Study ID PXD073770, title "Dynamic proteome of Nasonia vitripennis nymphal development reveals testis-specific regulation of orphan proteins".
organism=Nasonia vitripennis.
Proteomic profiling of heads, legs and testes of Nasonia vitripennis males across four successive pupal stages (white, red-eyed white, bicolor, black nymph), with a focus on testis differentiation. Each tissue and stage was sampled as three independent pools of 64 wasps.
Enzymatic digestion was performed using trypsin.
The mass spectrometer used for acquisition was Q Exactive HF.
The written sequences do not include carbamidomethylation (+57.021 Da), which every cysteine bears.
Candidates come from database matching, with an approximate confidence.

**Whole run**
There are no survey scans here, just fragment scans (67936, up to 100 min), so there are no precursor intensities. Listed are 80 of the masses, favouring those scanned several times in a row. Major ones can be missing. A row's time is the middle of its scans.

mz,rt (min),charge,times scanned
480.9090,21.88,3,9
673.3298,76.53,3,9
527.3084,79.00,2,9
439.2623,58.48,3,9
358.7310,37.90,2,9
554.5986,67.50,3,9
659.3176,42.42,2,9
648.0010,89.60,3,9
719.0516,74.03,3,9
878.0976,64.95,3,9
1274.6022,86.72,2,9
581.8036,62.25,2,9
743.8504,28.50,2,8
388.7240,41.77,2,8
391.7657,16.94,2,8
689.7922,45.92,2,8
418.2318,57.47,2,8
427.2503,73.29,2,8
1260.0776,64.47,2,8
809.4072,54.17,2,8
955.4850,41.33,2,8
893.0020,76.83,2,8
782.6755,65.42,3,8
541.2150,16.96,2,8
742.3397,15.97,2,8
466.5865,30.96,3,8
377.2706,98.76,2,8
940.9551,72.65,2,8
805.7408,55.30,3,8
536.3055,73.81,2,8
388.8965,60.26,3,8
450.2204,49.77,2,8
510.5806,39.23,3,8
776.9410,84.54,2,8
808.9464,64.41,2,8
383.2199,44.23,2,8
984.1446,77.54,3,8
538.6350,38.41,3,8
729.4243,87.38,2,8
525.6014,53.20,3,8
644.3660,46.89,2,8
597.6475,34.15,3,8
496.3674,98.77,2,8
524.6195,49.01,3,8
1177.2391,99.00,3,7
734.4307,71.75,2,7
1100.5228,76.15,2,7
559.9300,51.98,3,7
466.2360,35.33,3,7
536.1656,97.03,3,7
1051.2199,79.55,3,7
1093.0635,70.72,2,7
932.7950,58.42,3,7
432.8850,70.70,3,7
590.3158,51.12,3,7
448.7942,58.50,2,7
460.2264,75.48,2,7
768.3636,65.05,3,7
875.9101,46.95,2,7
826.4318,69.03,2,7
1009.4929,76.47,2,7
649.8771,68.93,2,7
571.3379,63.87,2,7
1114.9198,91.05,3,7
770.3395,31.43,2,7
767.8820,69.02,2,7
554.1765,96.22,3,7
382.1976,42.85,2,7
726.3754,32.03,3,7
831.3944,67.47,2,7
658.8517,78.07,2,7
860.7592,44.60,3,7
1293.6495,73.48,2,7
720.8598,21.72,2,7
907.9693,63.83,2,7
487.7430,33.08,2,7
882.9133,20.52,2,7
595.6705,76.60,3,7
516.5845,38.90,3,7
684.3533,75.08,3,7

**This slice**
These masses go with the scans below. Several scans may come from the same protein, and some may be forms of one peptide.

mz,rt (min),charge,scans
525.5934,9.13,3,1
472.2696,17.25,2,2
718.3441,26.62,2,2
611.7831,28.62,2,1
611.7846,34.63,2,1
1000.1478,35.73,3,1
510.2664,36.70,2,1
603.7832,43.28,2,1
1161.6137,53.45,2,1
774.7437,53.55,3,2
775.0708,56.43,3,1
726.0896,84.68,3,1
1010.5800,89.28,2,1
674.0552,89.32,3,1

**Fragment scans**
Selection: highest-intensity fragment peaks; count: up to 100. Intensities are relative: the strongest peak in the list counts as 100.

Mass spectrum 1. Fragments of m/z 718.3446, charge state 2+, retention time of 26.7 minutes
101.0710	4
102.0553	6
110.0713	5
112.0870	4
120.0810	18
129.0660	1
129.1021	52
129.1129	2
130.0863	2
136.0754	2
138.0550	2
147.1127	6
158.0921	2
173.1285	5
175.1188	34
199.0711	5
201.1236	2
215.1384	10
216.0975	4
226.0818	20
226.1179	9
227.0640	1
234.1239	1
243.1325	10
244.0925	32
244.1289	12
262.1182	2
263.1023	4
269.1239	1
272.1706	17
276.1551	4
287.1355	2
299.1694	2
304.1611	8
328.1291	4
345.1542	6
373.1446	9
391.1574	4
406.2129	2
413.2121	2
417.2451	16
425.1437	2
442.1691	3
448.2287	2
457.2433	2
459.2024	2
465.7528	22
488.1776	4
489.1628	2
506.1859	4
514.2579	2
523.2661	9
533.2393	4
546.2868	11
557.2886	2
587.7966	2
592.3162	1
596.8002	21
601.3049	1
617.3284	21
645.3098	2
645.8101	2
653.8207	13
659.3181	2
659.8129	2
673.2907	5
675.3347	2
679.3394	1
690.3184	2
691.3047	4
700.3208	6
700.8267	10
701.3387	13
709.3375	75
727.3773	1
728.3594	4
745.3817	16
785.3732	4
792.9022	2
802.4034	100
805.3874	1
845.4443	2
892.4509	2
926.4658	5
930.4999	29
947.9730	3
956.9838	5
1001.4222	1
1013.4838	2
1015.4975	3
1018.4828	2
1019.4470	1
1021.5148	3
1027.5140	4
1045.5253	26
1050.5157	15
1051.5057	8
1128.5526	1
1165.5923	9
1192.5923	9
Putative IDs: {"ENFDKGQAELER": "near certain, 99%"}
Fragment matches:
immonium Q 101.07
a1 102.06
immonium R-17 112.09
immonium F 120.08
immonium R 129.11
y1-17 158.09
y1 175.12
EL-28 internal 215.14
a2 216.10
b2-18 226.08
b2-17 227.06
NF-28 internal 234.12
EL internal 243.13
b2 244.09
DK internal 244.13
NF internal 262.12
FD internal 263.10
y2-17 287.14
y2 304.16
b3 391.16
y3 417.25
y8-17^2 457.24
y8^2 465.75
b4-18 488.18
b4-17 489.16
b4 506.19
y9-18^2 514.26
y9^2 523.27
y4 546.29
y10-18^2 587.80
y10^2 596.80
y5 617.33
y11-17^2 645.31
y11-17^2 isotope 645.81
y11^2 653.82
b6-18 673.29
b6 691.30
precursor-18^2 709.34
y6-18 727.38
y6-17 728.36
y6 745.38
y7-17 785.37
y7 802.40
y8 930.50
b9-18 1001.42
b9 1019.45
y9-18 1027.51
y9 1045.53
y10 1192.59

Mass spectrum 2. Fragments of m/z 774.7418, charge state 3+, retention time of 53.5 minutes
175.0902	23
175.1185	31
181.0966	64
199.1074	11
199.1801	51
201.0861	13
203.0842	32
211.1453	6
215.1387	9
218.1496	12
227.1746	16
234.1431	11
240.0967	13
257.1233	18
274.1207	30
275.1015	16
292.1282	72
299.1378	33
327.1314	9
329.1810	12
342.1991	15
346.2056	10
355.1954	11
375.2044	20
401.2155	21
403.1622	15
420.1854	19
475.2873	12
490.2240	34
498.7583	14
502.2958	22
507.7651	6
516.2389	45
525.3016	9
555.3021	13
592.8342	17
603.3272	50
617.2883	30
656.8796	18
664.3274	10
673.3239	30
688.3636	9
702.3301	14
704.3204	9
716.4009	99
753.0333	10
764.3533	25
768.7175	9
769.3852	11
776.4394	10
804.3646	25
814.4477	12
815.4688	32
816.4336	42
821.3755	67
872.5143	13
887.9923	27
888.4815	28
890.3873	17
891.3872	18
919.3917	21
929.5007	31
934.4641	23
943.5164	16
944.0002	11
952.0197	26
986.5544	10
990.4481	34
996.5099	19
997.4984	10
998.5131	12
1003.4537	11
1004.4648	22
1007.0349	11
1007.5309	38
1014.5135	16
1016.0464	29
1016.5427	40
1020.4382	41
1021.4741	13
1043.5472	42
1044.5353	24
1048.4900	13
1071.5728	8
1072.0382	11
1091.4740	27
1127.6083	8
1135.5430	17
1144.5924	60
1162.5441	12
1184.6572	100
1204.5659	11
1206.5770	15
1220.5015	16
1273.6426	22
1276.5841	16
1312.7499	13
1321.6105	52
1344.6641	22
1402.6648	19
Putative IDs: {"YQQQFDSLKPTNGVITGVQAK": "near certain, 99%"}
Fragment matches:
y2 218.15
b2-18 274.12
b2-17 275.10
b2 292.13
y3-17 329.18
y3 346.21
b3-17 403.16
b3 420.19
y5 502.30
y12^2 592.83
y13^2 656.88
y16^2 814.45
y9 872.51
y17^2 887.99
y18-17^2 943.52
y18^2 952.02
y10 986.55
y19-18^2 1007.03
y19-17^2 1007.53
y19^2 1016.05
y19^2 isotope 1016.54
b19-17^2 1044.54
y20-17^2 1071.57
y12 1184.66
y13 1312.75
Apparently also in the isolation window: TGLNNNLGFTPEDR (2+), giving y1 175.12, y4 516.24, y5 617.29, y6 764.35, y7 821.38, y8 934.46, y10 1162.54, y11 1276.58

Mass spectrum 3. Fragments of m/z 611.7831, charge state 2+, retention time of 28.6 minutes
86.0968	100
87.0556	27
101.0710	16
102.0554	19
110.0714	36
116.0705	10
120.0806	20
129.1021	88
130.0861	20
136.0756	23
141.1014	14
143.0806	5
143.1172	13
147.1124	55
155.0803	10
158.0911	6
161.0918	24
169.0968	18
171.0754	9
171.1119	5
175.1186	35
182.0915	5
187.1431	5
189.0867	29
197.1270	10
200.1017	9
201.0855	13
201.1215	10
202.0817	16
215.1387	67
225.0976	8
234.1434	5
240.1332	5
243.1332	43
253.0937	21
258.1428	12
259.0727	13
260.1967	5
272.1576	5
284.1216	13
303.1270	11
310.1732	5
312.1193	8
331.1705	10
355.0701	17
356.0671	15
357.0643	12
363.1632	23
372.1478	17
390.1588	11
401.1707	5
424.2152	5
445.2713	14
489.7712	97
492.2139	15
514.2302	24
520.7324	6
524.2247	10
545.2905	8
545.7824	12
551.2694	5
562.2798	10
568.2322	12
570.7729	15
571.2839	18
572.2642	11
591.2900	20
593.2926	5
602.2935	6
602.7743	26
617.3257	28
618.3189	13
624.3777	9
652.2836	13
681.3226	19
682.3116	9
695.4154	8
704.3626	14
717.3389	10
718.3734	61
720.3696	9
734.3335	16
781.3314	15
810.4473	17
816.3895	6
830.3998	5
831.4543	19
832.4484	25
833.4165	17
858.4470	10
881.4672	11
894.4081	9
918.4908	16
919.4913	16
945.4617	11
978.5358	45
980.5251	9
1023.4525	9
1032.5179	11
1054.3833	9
Putative IDs: {"QAELEQAM[+15.9949]MR": "toss-up, 60%", "QAELEQAMM[+15.9949]R": "toss-up, 40%"}
The peaks do not settle the modification site.
Fragment matches, assuming the first:
immonium L/I 86.10
a1 101.07
immonium E 102.06
y1-17 158.09
y1 175.12
b2-18 182.09
b2 200.10
b3-17 312.12
b4-18 424.22
y4 524.22
precursor-18^2 602.77
y5 652.28
b6-18 681.32
b6-17 682.31
y6 781.33
y7 894.41
y8 1023.45
Apparently also in the isolation window: TSNSLTGDANIK (2+), giving y1 147.11, b2 189.09, y2 260.20, b3 303.13, b4 390.16, y4 445.27, y8 831.45, y10 1032.52

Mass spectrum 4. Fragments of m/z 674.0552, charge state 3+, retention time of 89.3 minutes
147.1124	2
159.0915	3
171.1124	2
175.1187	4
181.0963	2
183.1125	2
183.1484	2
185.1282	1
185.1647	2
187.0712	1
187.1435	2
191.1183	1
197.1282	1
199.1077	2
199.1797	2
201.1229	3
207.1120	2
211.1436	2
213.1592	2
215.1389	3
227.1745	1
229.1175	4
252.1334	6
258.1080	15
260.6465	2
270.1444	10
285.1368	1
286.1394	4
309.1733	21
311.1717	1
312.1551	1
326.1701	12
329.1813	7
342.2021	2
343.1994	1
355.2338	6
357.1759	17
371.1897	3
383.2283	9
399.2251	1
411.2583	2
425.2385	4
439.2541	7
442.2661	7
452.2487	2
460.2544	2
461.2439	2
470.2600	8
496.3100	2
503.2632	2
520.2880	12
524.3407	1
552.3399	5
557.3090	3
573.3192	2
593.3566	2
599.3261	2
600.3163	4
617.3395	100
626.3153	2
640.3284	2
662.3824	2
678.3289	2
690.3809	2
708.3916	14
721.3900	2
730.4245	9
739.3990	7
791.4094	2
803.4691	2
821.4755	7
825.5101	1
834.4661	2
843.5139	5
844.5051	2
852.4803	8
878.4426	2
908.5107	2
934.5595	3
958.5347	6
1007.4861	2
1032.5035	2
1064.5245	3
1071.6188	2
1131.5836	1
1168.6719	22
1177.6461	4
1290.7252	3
Putative IDs: {"AGEVIPTALPLDLIPPTFR": "near certain, 99%"}
Fragment matches:
PT-28 internal 171.11
y1 175.12
PT-18 internal 181.10
IP-28 internal 183.15
AL internal 185.13
VI-28 internal 185.16
GE internal 187.07
PT internal 199.11
LI-28 internal 199.18
EV-28 internal 201.12
IP internal 211.14
VI internal 213.16
LI internal 227.17
EV internal 229.12
y4-17^2 252.13
b3 258.11
y4^2 260.65
PTA internal 270.14
GEV internal 286.14
y5^2 309.17
PLD internal 326.17
a4 329.18
EVI internal 342.20
b4 357.18
IPTA internal 383.23
GEVI internal 399.23
VIPT internal 411.26
EVIP internal 439.25
a5 442.27
b5-18 452.25
b5 470.26
y4-17 503.26
y4 520.29
PLDLI internal 552.34
y5-18 599.33
y5-17 600.32
y5 617.34
b8-18 721.39
y6 730.42
b8 739.40
b9-18 834.47
y7 843.51
b9 852.48
y8 958.53
y9 1071.62
y10 1168.67
b12 1177.65
b13 1290.73

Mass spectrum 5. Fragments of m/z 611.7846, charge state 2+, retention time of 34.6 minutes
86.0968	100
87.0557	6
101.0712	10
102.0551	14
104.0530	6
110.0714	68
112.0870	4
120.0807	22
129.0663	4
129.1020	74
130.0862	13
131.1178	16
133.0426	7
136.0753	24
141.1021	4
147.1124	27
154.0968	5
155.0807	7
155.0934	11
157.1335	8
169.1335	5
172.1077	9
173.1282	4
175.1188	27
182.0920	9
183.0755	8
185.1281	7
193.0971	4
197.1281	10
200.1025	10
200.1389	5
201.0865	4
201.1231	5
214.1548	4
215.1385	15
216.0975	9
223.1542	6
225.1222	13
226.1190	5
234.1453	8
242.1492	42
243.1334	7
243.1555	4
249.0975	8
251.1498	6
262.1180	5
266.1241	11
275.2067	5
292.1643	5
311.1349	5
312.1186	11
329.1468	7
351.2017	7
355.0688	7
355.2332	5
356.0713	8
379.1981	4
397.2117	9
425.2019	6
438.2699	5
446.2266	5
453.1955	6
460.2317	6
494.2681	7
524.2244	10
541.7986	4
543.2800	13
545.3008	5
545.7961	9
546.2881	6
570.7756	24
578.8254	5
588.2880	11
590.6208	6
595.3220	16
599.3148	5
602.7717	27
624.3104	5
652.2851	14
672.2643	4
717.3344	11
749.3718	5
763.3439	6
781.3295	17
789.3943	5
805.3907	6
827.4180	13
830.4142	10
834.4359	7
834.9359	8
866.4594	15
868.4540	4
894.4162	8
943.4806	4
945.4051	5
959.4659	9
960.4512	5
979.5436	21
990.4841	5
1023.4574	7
Putative IDs: {"QAELEQAM[+15.9949]MR": "toss-up, 45%", "QAELEQAMM[+15.9949]R": "toss-up, 45%"}
The peaks do not settle the modification site.
Fragment matches, assuming the first:
immonium L/I 86.10
a1 101.07
immonium E 102.06
immonium M 104.05
immonium R-17 112.09
a2 172.11
y1 175.12
b2-18 182.09
b2-17 183.08
b2 200.10
b3-18 311.13
b3-17 312.12
b3 329.15
b4-17 425.20
y3 453.20
y4-64 460.23
y4 524.22
y5-64 588.29
precursor-18^2 602.77
y5 652.29
y6-64 717.33
y6 781.33
y7-64 830.41
y7 894.42
y8-64 959.47
y8 1023.46

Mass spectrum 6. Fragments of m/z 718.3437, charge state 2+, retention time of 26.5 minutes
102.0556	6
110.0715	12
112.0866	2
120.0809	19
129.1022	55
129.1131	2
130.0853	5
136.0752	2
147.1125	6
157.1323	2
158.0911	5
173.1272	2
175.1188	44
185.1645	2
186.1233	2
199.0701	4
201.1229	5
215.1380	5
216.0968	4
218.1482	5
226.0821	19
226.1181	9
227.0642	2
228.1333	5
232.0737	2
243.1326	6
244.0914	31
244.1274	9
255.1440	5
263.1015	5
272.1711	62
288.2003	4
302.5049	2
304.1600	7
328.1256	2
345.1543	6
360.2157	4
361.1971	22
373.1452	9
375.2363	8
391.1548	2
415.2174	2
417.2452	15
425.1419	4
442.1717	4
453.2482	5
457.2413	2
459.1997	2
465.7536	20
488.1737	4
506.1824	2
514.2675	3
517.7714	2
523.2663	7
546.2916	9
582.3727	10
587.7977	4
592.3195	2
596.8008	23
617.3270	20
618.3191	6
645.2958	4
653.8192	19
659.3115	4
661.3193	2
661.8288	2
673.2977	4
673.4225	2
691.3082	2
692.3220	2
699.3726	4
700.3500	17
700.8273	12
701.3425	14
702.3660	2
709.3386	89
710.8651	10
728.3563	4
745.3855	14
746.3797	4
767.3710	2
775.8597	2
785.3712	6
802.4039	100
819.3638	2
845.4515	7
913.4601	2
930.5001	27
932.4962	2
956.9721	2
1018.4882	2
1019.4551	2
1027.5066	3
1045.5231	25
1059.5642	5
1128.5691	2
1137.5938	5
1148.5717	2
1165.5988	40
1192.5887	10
Same precursor as scan 1 and at about the same time. The peaks in common include scan 1's y7, y8, y8^2, y9, y9^2, y10, y10^2 and y11^2.
Putative IDs: {"ENFDKGQAELER": "near certain, 99%"}
Fragment matches:
a1 102.06
immonium R-17 112.09
immonium F 120.08
immonium R 129.11
y1-17 158.09
y1 175.12
KG internal 186.12
EL-28 internal 215.14
a2 216.10
b2-18 226.08
b2-17 227.06
EL internal 243.13
b2 244.09
DK internal 244.13
FD internal 263.10
y2 304.16
b3-18 373.15
b3 391.15
y3 417.25
y8-17^2 457.24
y8^2 465.75
b4-18 488.17
b4 506.18
y9-18^2 514.27
y9^2 523.27
y4 546.29
y10-18^2 587.80
y10^2 596.80
y5 617.33
y11^2 653.82
b6-18 673.30
b6 691.31
precursor-18^2 709.34
y6-17 728.36
y6 745.39
y7-17 785.37
y7 802.40
b7 819.36
y8-17 913.46
y8 930.50
b9 1019.46
y9-18 1027.51
y9 1045.52
y10 1192.59

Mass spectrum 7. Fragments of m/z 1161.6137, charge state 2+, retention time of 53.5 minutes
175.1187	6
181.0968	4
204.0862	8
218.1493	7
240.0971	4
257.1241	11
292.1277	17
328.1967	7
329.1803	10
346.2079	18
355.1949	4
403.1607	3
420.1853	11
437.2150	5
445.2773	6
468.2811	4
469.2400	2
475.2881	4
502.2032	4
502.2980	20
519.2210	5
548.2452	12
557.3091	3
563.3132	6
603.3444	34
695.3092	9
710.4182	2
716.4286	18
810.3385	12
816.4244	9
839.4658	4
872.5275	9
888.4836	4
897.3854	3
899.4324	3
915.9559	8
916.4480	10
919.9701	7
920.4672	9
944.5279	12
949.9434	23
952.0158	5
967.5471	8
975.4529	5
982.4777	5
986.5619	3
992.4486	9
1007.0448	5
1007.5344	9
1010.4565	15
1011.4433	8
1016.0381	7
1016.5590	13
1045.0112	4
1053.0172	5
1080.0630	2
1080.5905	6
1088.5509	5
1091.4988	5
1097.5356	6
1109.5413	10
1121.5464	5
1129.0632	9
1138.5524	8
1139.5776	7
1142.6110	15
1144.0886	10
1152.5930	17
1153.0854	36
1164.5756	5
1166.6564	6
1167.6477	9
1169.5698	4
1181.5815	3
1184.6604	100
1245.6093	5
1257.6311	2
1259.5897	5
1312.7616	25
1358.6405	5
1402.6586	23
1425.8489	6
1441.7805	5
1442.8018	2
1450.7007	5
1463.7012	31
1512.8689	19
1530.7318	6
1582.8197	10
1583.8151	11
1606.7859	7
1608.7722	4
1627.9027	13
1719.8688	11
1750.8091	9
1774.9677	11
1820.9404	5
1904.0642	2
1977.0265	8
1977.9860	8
Same neutral mass as scan 2, at another charge and at about the same time. Shared peaks include that scan's y3, y5, y9, y10, y12, y13, y18^2 and y19^2.
Putative IDs: {"YQQQFDSLKPTNGVITGVQAK": "near certain, 99%"}
Fragment matches:
y2 218.15
QQ internal 257.12
b2 292.13
y3-18 328.20
y3-17 329.18
y3 346.21
b3-17 403.16
b3 420.19
y4 445.28
PTNGV internal 469.24
y5 502.30
QQFD internal 519.22
b4 548.25
y6 603.34
b5 695.31
y7 716.43
b6 810.34
y9 872.53
b7 897.39
y18^2 952.02
y10 986.56
b8-18 992.45
y19-18^2 1007.04
y19-17^2 1007.53
b8 1010.46
y19^2 1016.04
y20^2 1080.06
b20^2 1088.55
b9 1138.55
precursor-18^2 1152.59
precursor-17^2 1153.09
y12-18 1166.66
y12-17 1167.65
y12 1184.66
y13 1312.76
y14 1425.85
b12 1450.70
y15 1512.87
b14 1606.79
y16 1627.90
b15 1719.87
y17 1774.97
b16 1820.94
b18 1977.03

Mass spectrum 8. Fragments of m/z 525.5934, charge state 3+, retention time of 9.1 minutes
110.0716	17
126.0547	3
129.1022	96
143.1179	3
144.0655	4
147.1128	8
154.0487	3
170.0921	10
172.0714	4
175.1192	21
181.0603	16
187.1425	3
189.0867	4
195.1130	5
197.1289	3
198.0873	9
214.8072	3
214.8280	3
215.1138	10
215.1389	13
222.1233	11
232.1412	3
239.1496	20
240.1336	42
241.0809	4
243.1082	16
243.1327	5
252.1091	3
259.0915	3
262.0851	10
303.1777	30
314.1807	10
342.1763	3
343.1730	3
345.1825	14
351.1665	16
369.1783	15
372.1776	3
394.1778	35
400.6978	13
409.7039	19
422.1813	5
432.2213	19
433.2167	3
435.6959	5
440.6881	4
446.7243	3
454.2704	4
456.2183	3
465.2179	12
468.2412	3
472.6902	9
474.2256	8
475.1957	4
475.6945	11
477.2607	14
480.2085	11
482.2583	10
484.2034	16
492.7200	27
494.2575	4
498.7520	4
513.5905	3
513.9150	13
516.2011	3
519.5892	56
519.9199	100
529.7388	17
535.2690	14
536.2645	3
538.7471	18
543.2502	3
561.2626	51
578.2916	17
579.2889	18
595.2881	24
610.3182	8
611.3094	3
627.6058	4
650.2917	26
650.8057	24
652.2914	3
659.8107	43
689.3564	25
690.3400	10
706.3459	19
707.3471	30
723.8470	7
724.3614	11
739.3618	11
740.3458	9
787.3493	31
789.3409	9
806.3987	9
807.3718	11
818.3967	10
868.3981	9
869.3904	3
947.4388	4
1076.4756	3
Putative IDs: {"QKEIEEEKEEQR": "near certain, 99%"}
Fragment matches:
y1 175.12
EI-28 internal 215.14
b2-18 239.15
b2-17 240.13
EE-18 internal 241.08
EI internal 243.13
EE internal 259.09
y2 303.18
y5^2 345.18
b3-17 369.18
EIE internal 372.18
y6-18^2 400.70
y6^2 409.70
y3 432.22
y7-18^2 465.22
y7^2 474.23
b4-17 482.26
b8-18^2 498.75
precursor-18^3 519.59
precursor-17^3 519.92
y8-18^2 529.74
y8^2 538.75
y4-18 543.25
y4 561.26
y9^2 595.29
b5-18 610.32
b5-17 611.31
y10-18^2 650.81
y10^2 659.81
y5 689.36
b6-18 739.36
b6-17 740.35
y6 818.40
b7-18 868.40
b7-17 869.39
y7 947.44
y8 1076.48

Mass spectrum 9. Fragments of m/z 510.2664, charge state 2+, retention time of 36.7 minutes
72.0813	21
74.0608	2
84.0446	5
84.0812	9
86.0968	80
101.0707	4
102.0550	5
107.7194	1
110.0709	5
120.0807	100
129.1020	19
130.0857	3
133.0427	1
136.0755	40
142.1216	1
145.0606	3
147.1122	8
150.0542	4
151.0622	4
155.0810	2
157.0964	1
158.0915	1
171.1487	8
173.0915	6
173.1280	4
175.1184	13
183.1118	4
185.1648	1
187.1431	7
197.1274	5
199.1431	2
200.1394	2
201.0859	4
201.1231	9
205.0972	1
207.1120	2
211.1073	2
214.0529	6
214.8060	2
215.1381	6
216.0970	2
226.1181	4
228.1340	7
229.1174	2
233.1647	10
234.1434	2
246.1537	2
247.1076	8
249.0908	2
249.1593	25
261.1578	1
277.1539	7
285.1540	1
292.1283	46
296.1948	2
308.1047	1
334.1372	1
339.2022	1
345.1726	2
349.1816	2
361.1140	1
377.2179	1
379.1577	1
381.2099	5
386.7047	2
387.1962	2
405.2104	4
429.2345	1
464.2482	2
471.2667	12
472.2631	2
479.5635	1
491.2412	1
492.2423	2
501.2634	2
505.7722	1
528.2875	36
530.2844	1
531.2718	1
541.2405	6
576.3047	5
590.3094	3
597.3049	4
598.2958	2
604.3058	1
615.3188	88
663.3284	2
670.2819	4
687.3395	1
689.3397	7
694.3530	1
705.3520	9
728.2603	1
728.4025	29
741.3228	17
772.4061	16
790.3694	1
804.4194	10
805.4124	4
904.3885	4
Putative IDs: {"SGFLSGPQAR": "near certain, 99%"}
Fragment matches:
immonium Q-17 84.04
immonium L/I 86.10
immonium Q 101.07
immonium F 120.08
b2 145.06
GP internal 155.08
y1-17 158.09
LS-28 internal 173.13
y1 175.12
LS-18 internal 183.11
LS internal 201.12
GF internal 205.10
PQ internal 226.12
FL-28 internal 233.16
y2 246.15
FL internal 261.16
b3 292.13
a4 377.22
b4 405.21
y8-18^2 429.23
a5 464.25
y4 471.27
b5 492.24
precursor-18^2 501.26
y5 528.29
y6-18 597.30
y6-17 598.30
y6 615.32
y7 728.40
Apparently also in the isolation window: LYAECFSK (2+), giving y1 147.11, y2 234.14, b2 277.15, y3 381.21, y4 541.24, y5 670.28, y6 741.32, y7 904.39

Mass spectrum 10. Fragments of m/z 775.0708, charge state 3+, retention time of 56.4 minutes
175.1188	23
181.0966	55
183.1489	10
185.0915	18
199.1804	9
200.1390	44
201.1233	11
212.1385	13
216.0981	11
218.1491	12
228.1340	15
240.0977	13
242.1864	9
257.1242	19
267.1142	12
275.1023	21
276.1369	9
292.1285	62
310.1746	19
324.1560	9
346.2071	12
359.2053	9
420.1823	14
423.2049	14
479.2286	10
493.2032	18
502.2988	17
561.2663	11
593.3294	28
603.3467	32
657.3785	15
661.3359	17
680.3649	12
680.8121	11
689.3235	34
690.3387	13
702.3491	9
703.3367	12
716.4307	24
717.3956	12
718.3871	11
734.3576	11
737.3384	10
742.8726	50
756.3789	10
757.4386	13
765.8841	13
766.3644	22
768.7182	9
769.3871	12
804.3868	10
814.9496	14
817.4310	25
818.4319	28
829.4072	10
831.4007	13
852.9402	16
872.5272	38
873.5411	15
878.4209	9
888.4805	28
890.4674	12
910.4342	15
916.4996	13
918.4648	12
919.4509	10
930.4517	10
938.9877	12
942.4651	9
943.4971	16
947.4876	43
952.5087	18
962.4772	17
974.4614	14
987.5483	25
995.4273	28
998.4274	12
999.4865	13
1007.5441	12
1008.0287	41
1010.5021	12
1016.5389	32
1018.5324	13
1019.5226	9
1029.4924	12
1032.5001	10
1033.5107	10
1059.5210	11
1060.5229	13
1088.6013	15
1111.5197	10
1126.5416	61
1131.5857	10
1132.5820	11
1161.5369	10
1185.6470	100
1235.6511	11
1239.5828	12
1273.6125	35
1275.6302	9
Against scan 7, this peptide measures about 0.98 Da heavier. Recurring here: scan 7's b2, b3, y2, y3, y5, y6, y7 and y9. Moved by the same mass, divided by the ion's charge: scan 7's y10 to 987.55, y12 to 1185.65, y18^2 to 952.51, y19^2 to 1016.54.
Putative IDs: {"YQQQFDSLKPTN[+0.9840]GVITGVQAK": "near certain, 99%"}
Fragment matches:
y2-18 200.14
y2-17 201.12
y2 218.15
b2-17 275.10
b2 292.13
y3 346.21
b3 420.18
y5 502.30
b9-17^2 561.27
y12^2 593.33
y6 603.35
y13^2 657.38
y7 716.43
y15^2 757.44
precursor-17^3 769.39
b14^2 804.39
y16^2 814.95
y9 872.53
y17^2 888.48
y18-18^2 943.50
y18^2 952.51
y10 987.55
y19-18^2 1007.54
y19-17^2 1008.03
y19^2 1016.54
y11 1088.60
y12 1185.65

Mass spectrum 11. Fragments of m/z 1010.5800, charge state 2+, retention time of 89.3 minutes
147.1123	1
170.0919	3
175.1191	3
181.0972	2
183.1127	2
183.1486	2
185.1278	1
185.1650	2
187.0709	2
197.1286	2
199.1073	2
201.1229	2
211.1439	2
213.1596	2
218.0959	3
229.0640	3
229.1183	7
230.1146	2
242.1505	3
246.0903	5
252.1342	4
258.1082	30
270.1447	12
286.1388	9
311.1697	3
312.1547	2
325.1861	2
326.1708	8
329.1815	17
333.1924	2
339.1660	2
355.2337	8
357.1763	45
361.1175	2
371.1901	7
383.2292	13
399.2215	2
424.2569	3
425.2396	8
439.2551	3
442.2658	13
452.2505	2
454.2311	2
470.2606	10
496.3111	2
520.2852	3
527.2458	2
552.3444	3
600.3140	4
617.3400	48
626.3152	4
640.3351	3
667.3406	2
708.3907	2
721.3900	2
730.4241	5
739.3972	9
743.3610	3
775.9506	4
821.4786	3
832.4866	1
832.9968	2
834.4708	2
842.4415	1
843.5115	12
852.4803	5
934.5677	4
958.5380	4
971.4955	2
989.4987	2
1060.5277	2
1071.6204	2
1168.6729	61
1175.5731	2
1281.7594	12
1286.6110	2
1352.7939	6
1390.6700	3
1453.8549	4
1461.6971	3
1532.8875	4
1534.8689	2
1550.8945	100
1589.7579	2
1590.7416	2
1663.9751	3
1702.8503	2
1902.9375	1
Same neutral mass as scan 4, at another charge and at about the same time. Recurring here: that scan's y1, y4, y5, y6, y7, y8, y9 and y10.
Putative IDs: {"AGEVIPTALPLDLIPPTFR": "near certain, 99%"}
Fragment matches:
y1 175.12
PT-18 internal 181.10
IP-28 internal 183.15
AL internal 185.13
VI-28 internal 185.17
GE internal 187.07
PT internal 199.11
EV-28 internal 201.12
IP internal 211.14
VI internal 213.16
EV internal 229.12
a3 230.11
PTA-18 internal 252.13
b3 258.11
PTA internal 270.14
GEV internal 286.14
PLD internal 326.17
a4 329.18
b4-18 339.17
b4 357.18
IPTA internal 383.23
GEVI internal 399.22
EVIP internal 439.26
a5 442.27
b5-18 452.25
b5 470.26
y4 520.29
y5-17 600.31
y5 617.34
b8-18 721.39
y6 730.42
b8 739.40
y14^2 775.95
y15^2 832.49
b9-18 834.47
y7 843.51
b9 852.48
y8 958.54
y9 1071.62
y10 1168.67
y11 1281.76
y12 1352.79
y14-18 1532.89
y14 1550.89
y15 1663.98

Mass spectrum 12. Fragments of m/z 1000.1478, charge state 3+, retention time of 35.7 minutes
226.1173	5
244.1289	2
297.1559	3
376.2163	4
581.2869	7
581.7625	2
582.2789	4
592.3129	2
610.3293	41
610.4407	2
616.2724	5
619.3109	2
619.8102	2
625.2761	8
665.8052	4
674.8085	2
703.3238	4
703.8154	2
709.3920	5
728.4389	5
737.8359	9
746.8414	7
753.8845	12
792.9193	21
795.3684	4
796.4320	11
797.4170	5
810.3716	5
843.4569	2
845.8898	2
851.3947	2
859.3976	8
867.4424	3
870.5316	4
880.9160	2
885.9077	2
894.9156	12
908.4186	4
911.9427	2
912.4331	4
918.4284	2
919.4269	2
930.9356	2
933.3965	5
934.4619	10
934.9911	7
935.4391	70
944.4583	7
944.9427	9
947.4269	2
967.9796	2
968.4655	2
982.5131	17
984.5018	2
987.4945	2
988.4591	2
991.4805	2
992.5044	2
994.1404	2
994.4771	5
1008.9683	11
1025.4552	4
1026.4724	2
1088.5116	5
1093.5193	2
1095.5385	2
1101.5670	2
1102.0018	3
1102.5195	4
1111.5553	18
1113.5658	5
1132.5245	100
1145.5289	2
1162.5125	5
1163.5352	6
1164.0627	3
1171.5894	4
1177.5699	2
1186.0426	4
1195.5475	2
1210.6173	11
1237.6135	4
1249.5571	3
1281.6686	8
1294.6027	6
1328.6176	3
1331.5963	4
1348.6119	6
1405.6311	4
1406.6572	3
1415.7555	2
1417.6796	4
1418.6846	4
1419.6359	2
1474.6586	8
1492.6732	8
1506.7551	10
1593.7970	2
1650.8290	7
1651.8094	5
Putative IDs: {"VGSVDSQHSQHSVGSPQAVEWSVPHQTK": "near certain, 99%"}
Fragment matches:
b3-18 226.12
b3 244.13
y5-17^2 297.16
y3 376.22
b11^2 581.76
y5-18 592.31
y5 610.33
b12-18^2 616.27
b12^2 625.28
b13-18^2 665.81
b13^2 674.81
b14^2 703.32
y6 709.39
b15-18^2 737.84
b15^2 746.84
y13^2 753.88
b16^2 795.37
y7 796.43
y14^2 797.42
b8 810.37
b17^2 859.40
b18-18^2 885.91
b18^2 894.92
b19-18^2 935.44
b19^2 944.46
y8 982.51
y18^2 987.49
precursor-18^3 994.14
precursor-17^3 994.48
b20^2 1008.97
b10 1025.46
b21-17^2 1093.52
b21^2 1102.00
y9 1111.56
b22^2 1145.53
b11 1162.51
b23-18^2 1186.04
y10 1210.62
b12 1249.56
y11 1281.67
y24^2 1328.62
b13-17 1331.60
b13 1348.61
b14 1405.63
b27-18^2 1417.68
b15-18 1474.66
b15 1492.67
y13 1506.76
y14 1593.80
y15 1650.83

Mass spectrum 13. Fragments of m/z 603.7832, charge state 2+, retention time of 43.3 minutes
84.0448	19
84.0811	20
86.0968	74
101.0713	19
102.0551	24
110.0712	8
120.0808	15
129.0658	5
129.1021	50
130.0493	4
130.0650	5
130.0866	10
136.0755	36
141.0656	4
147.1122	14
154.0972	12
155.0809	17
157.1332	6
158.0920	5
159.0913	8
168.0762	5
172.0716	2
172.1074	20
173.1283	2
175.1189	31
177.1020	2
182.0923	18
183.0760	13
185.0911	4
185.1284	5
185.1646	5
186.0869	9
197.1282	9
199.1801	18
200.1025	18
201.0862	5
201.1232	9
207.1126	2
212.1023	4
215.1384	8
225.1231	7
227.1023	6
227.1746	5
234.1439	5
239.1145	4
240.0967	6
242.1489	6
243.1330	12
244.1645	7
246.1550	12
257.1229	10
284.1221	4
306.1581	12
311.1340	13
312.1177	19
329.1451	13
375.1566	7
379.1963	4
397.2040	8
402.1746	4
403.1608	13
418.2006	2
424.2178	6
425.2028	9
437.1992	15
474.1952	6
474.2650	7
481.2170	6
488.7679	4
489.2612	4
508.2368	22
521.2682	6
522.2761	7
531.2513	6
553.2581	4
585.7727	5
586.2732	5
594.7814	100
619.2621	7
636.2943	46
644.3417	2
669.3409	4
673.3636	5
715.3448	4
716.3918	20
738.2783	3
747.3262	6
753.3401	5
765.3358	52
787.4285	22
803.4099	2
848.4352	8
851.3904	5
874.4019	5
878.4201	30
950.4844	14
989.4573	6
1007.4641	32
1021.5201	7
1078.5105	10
Putative IDs: {"QAELEQAMMR": "near certain, 99%"}
Fragment matches:
immonium E-18 84.04
immonium L/I 86.10
a1 101.07
immonium E 102.06
y1-17 158.09
a2 172.11
y1 175.12
b2-18 182.09
b2-17 183.08
b2 200.10
AE internal 201.09
EL-28 internal 215.14
EL-18 internal 225.12
EL internal 243.13
y2 306.16
b3-18 311.13
b3-17 312.12
b3 329.15
b4-18 424.22
b4-17 425.20
y3 437.20
y4 508.24
b5-18 553.26
precursor-18^2 594.78
y5-17 619.26
y5 636.29
y6-18 747.33
b7-17 753.34
y6 765.34
y7 878.42
y8-18 989.46
y8 1007.46

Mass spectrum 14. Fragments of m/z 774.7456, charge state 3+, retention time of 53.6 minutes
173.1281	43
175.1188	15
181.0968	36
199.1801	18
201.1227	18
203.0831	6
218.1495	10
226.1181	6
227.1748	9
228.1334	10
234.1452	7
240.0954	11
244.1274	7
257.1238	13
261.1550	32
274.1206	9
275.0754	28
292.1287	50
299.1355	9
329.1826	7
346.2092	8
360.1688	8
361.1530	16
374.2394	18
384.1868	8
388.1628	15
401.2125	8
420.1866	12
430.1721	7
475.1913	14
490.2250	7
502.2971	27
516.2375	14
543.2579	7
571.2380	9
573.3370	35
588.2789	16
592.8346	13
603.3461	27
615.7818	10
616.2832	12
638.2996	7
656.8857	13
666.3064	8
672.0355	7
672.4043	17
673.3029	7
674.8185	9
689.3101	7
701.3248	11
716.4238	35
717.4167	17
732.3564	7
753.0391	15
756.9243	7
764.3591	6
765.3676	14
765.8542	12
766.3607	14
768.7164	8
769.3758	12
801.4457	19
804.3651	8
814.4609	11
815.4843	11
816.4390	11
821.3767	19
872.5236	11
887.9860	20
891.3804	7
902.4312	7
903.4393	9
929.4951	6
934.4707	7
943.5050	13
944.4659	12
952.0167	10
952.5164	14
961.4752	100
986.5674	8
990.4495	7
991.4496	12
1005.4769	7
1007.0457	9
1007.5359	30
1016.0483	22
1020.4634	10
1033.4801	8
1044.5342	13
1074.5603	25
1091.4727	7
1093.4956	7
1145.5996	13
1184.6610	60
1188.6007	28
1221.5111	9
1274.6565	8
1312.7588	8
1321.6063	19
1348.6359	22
Same neutral mass as scan 7, in a different charge state and at about the same time. Recurring here: scan 7's y6, y7, y9, y10, y12, y13, y18^2 and y19^2.
Putative IDs: {"YQQQFDSLKPTNGVITGVQAK": "very likely, 90%"}
Fragment matches:
y2-17 201.12
y2 218.15
b2-18 274.12
b2 292.13
y3-17 329.18
y3 346.21
b3 420.19
y5 502.30
y12^2 592.83
y6 603.35
y13^2 656.89
y7 716.42
y16^2 814.46
y9 872.52
y17^2 887.99
y18-17^2 943.51
y18^2 952.02
y18^2 isotope 952.52
y10 986.57
y19-18^2 1007.05
y19-17^2 1007.54
y19^2 1016.05
y12 1184.66
y13 1312.76
Apparently also in the isolation window: SICNICEVAQINK (2+), giving y2 261.16, b3 361.15, y3 374.24, y5 573.34, b5 588.28, y6 672.40, y7 801.45, y8 961.48, y9 1074.56, y10 1188.60, y11 1348.64

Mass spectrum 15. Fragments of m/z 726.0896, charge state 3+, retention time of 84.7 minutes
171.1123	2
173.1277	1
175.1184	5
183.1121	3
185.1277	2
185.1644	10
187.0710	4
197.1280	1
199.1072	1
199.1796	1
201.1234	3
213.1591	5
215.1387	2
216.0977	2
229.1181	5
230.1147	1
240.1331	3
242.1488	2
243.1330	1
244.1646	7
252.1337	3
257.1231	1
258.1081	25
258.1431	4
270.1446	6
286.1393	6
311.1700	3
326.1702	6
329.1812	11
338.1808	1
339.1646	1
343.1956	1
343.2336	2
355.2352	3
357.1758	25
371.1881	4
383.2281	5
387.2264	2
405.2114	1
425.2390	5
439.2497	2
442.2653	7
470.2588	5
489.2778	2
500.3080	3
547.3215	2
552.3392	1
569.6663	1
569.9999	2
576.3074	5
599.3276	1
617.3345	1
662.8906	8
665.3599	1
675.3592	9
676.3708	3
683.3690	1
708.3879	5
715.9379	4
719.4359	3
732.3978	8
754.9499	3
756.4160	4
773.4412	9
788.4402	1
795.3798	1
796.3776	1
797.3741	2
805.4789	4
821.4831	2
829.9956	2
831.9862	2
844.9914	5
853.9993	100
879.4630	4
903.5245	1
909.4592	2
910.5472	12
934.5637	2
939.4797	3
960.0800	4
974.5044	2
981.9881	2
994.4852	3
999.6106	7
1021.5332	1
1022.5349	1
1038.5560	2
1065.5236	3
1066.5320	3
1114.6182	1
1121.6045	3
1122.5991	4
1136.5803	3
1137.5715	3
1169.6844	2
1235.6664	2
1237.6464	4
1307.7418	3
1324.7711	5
Compared with scan 11, the neutral mass is about 156.10 Da heavier. Recurring here: scan 11's b3, b4, b5 and y1. Moved by the same mass, divided by the ion's charge: scan 11's y5 to 773.44 (y6 here), y7 to 999.61 (y8 here), y10 to 1324.77 (y11 here), y14^2 to 854.00 (y15^2 here), y15^2 to 910.55 (y16^2 here).
Putative IDs: {"AGEVIPTALPLDLIPPTFRR": "near certain, 99%"}
Fragment matches:
PT-28 internal 171.11
y1 175.12
AL internal 185.13
VI-28 internal 185.16
GE internal 187.07
PT internal 199.11
EV-28 internal 201.12
VI internal 213.16
EV internal 229.12
a3 230.11
PTA-18 internal 252.13
b3 258.11
PTA internal 270.14
GEV internal 286.14
PLD internal 326.17
a4 329.18
b4-18 339.16
b4 357.18
IPTA internal 383.23
y6^2 387.23
a5 442.27
b5 470.26
y8^2 500.31
PLDLI internal 552.34
PPTFR internal 599.33
y11^2 662.89
y12^2 719.44
y13^2 754.95
y6-17 756.42
y6 773.44
y14^2 805.48
y15-18^2 844.99
y15^2 854.00
y16^2 910.55
y17^2 960.08
y8 999.61
y11-17 1307.74
y11 1324.77

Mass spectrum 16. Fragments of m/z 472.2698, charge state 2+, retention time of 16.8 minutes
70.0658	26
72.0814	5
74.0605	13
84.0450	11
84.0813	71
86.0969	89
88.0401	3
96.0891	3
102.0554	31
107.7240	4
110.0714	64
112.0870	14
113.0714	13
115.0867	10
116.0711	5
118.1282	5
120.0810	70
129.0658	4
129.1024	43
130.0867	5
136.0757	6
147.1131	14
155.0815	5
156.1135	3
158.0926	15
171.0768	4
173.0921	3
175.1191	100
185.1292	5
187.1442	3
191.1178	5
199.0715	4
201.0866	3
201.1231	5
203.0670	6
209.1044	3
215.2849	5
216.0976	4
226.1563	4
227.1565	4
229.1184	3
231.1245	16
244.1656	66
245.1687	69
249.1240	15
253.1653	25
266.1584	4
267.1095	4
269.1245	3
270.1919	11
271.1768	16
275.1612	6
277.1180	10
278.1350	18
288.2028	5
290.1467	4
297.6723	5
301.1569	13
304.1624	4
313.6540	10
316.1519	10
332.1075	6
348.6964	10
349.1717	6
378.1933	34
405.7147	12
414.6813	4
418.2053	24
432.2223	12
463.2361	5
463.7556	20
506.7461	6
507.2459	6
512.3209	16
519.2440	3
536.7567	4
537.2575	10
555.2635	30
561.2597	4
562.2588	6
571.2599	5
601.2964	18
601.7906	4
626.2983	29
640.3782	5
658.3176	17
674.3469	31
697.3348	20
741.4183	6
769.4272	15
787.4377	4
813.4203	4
Putative IDs: {"IRLEQER": "near certain, 99%"}
Fragment matches:
immonium E-18 84.05
immonium L/I 86.10
immonium E 102.06
immonium R-17 112.09
y1-17 158.09
y1 175.12
b2-17 253.17
b2 270.19
y2 304.16
y3 432.22
precursor-17^2 463.76
b4 512.32
y4 561.26
b5 640.38
y5 674.35
b6 769.43
y6-17 813.42

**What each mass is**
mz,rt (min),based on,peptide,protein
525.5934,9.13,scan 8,QKEIEEEKEEQR,Intersectin-1 (A0A7M7IV26)
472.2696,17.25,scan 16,IRLEQER,Intersectin-1 (A0A7M7IV26)
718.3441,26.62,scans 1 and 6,ENFDKGQAELER,Intersectin-1 (A0A7M7IV26)
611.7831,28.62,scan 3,QAELEQAM[+15.9949]MR (site uncertain),Intersectin-1 (A0A7M7IV26)
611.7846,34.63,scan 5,QAELEQAM[+15.9949]MR (site uncertain),Intersectin-1 (A0A7M7IV26)
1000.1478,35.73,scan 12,VGSVDSQHSQHSVGSPQAVEWSVPHQTK,Intersectin-1 (A0A7M7IV26)
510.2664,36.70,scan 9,SGFLSGPQAR,Intersectin-1 (A0A7M7IV26)
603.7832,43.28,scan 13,QAELEQAMMR,Intersectin-1 (A0A7M7IV26)
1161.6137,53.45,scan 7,YQQQFDSLKPTNGVITGVQAK,Intersectin-1 (A0A7M7IV26)
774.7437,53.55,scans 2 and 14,YQQQFDSLKPTNGVITGVQAK,Intersectin-1 (A0A7M7IV26)
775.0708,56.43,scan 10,YQQQFDSLKPTN[+0.9840]GVITGVQAK,Intersectin-1 (A0A7M7IV26)
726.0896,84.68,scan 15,AGEVIPTALPLDLIPPTFRR,Intersectin-1 (A0A7M7IV26)
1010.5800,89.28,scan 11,AGEVIPTALPLDLIPPTFR,Intersectin-1 (A0A7M7IV26)
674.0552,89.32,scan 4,AGEVIPTALPLDLIPPTFR,Intersectin-1 (A0A7M7IV26)

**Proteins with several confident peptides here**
- Scans 1, 2, 3, 4, 5, 6, 7, 8, 9, 10, 11, 12, 13, 14, 15 and 16: 9 peptides of Intersectin-1 (A0A7M7IV26). These scans cover residues 22-42, 379-406, 421-430, 475-494, 526-537, 567-573 and 576-597 of its 1848 residues.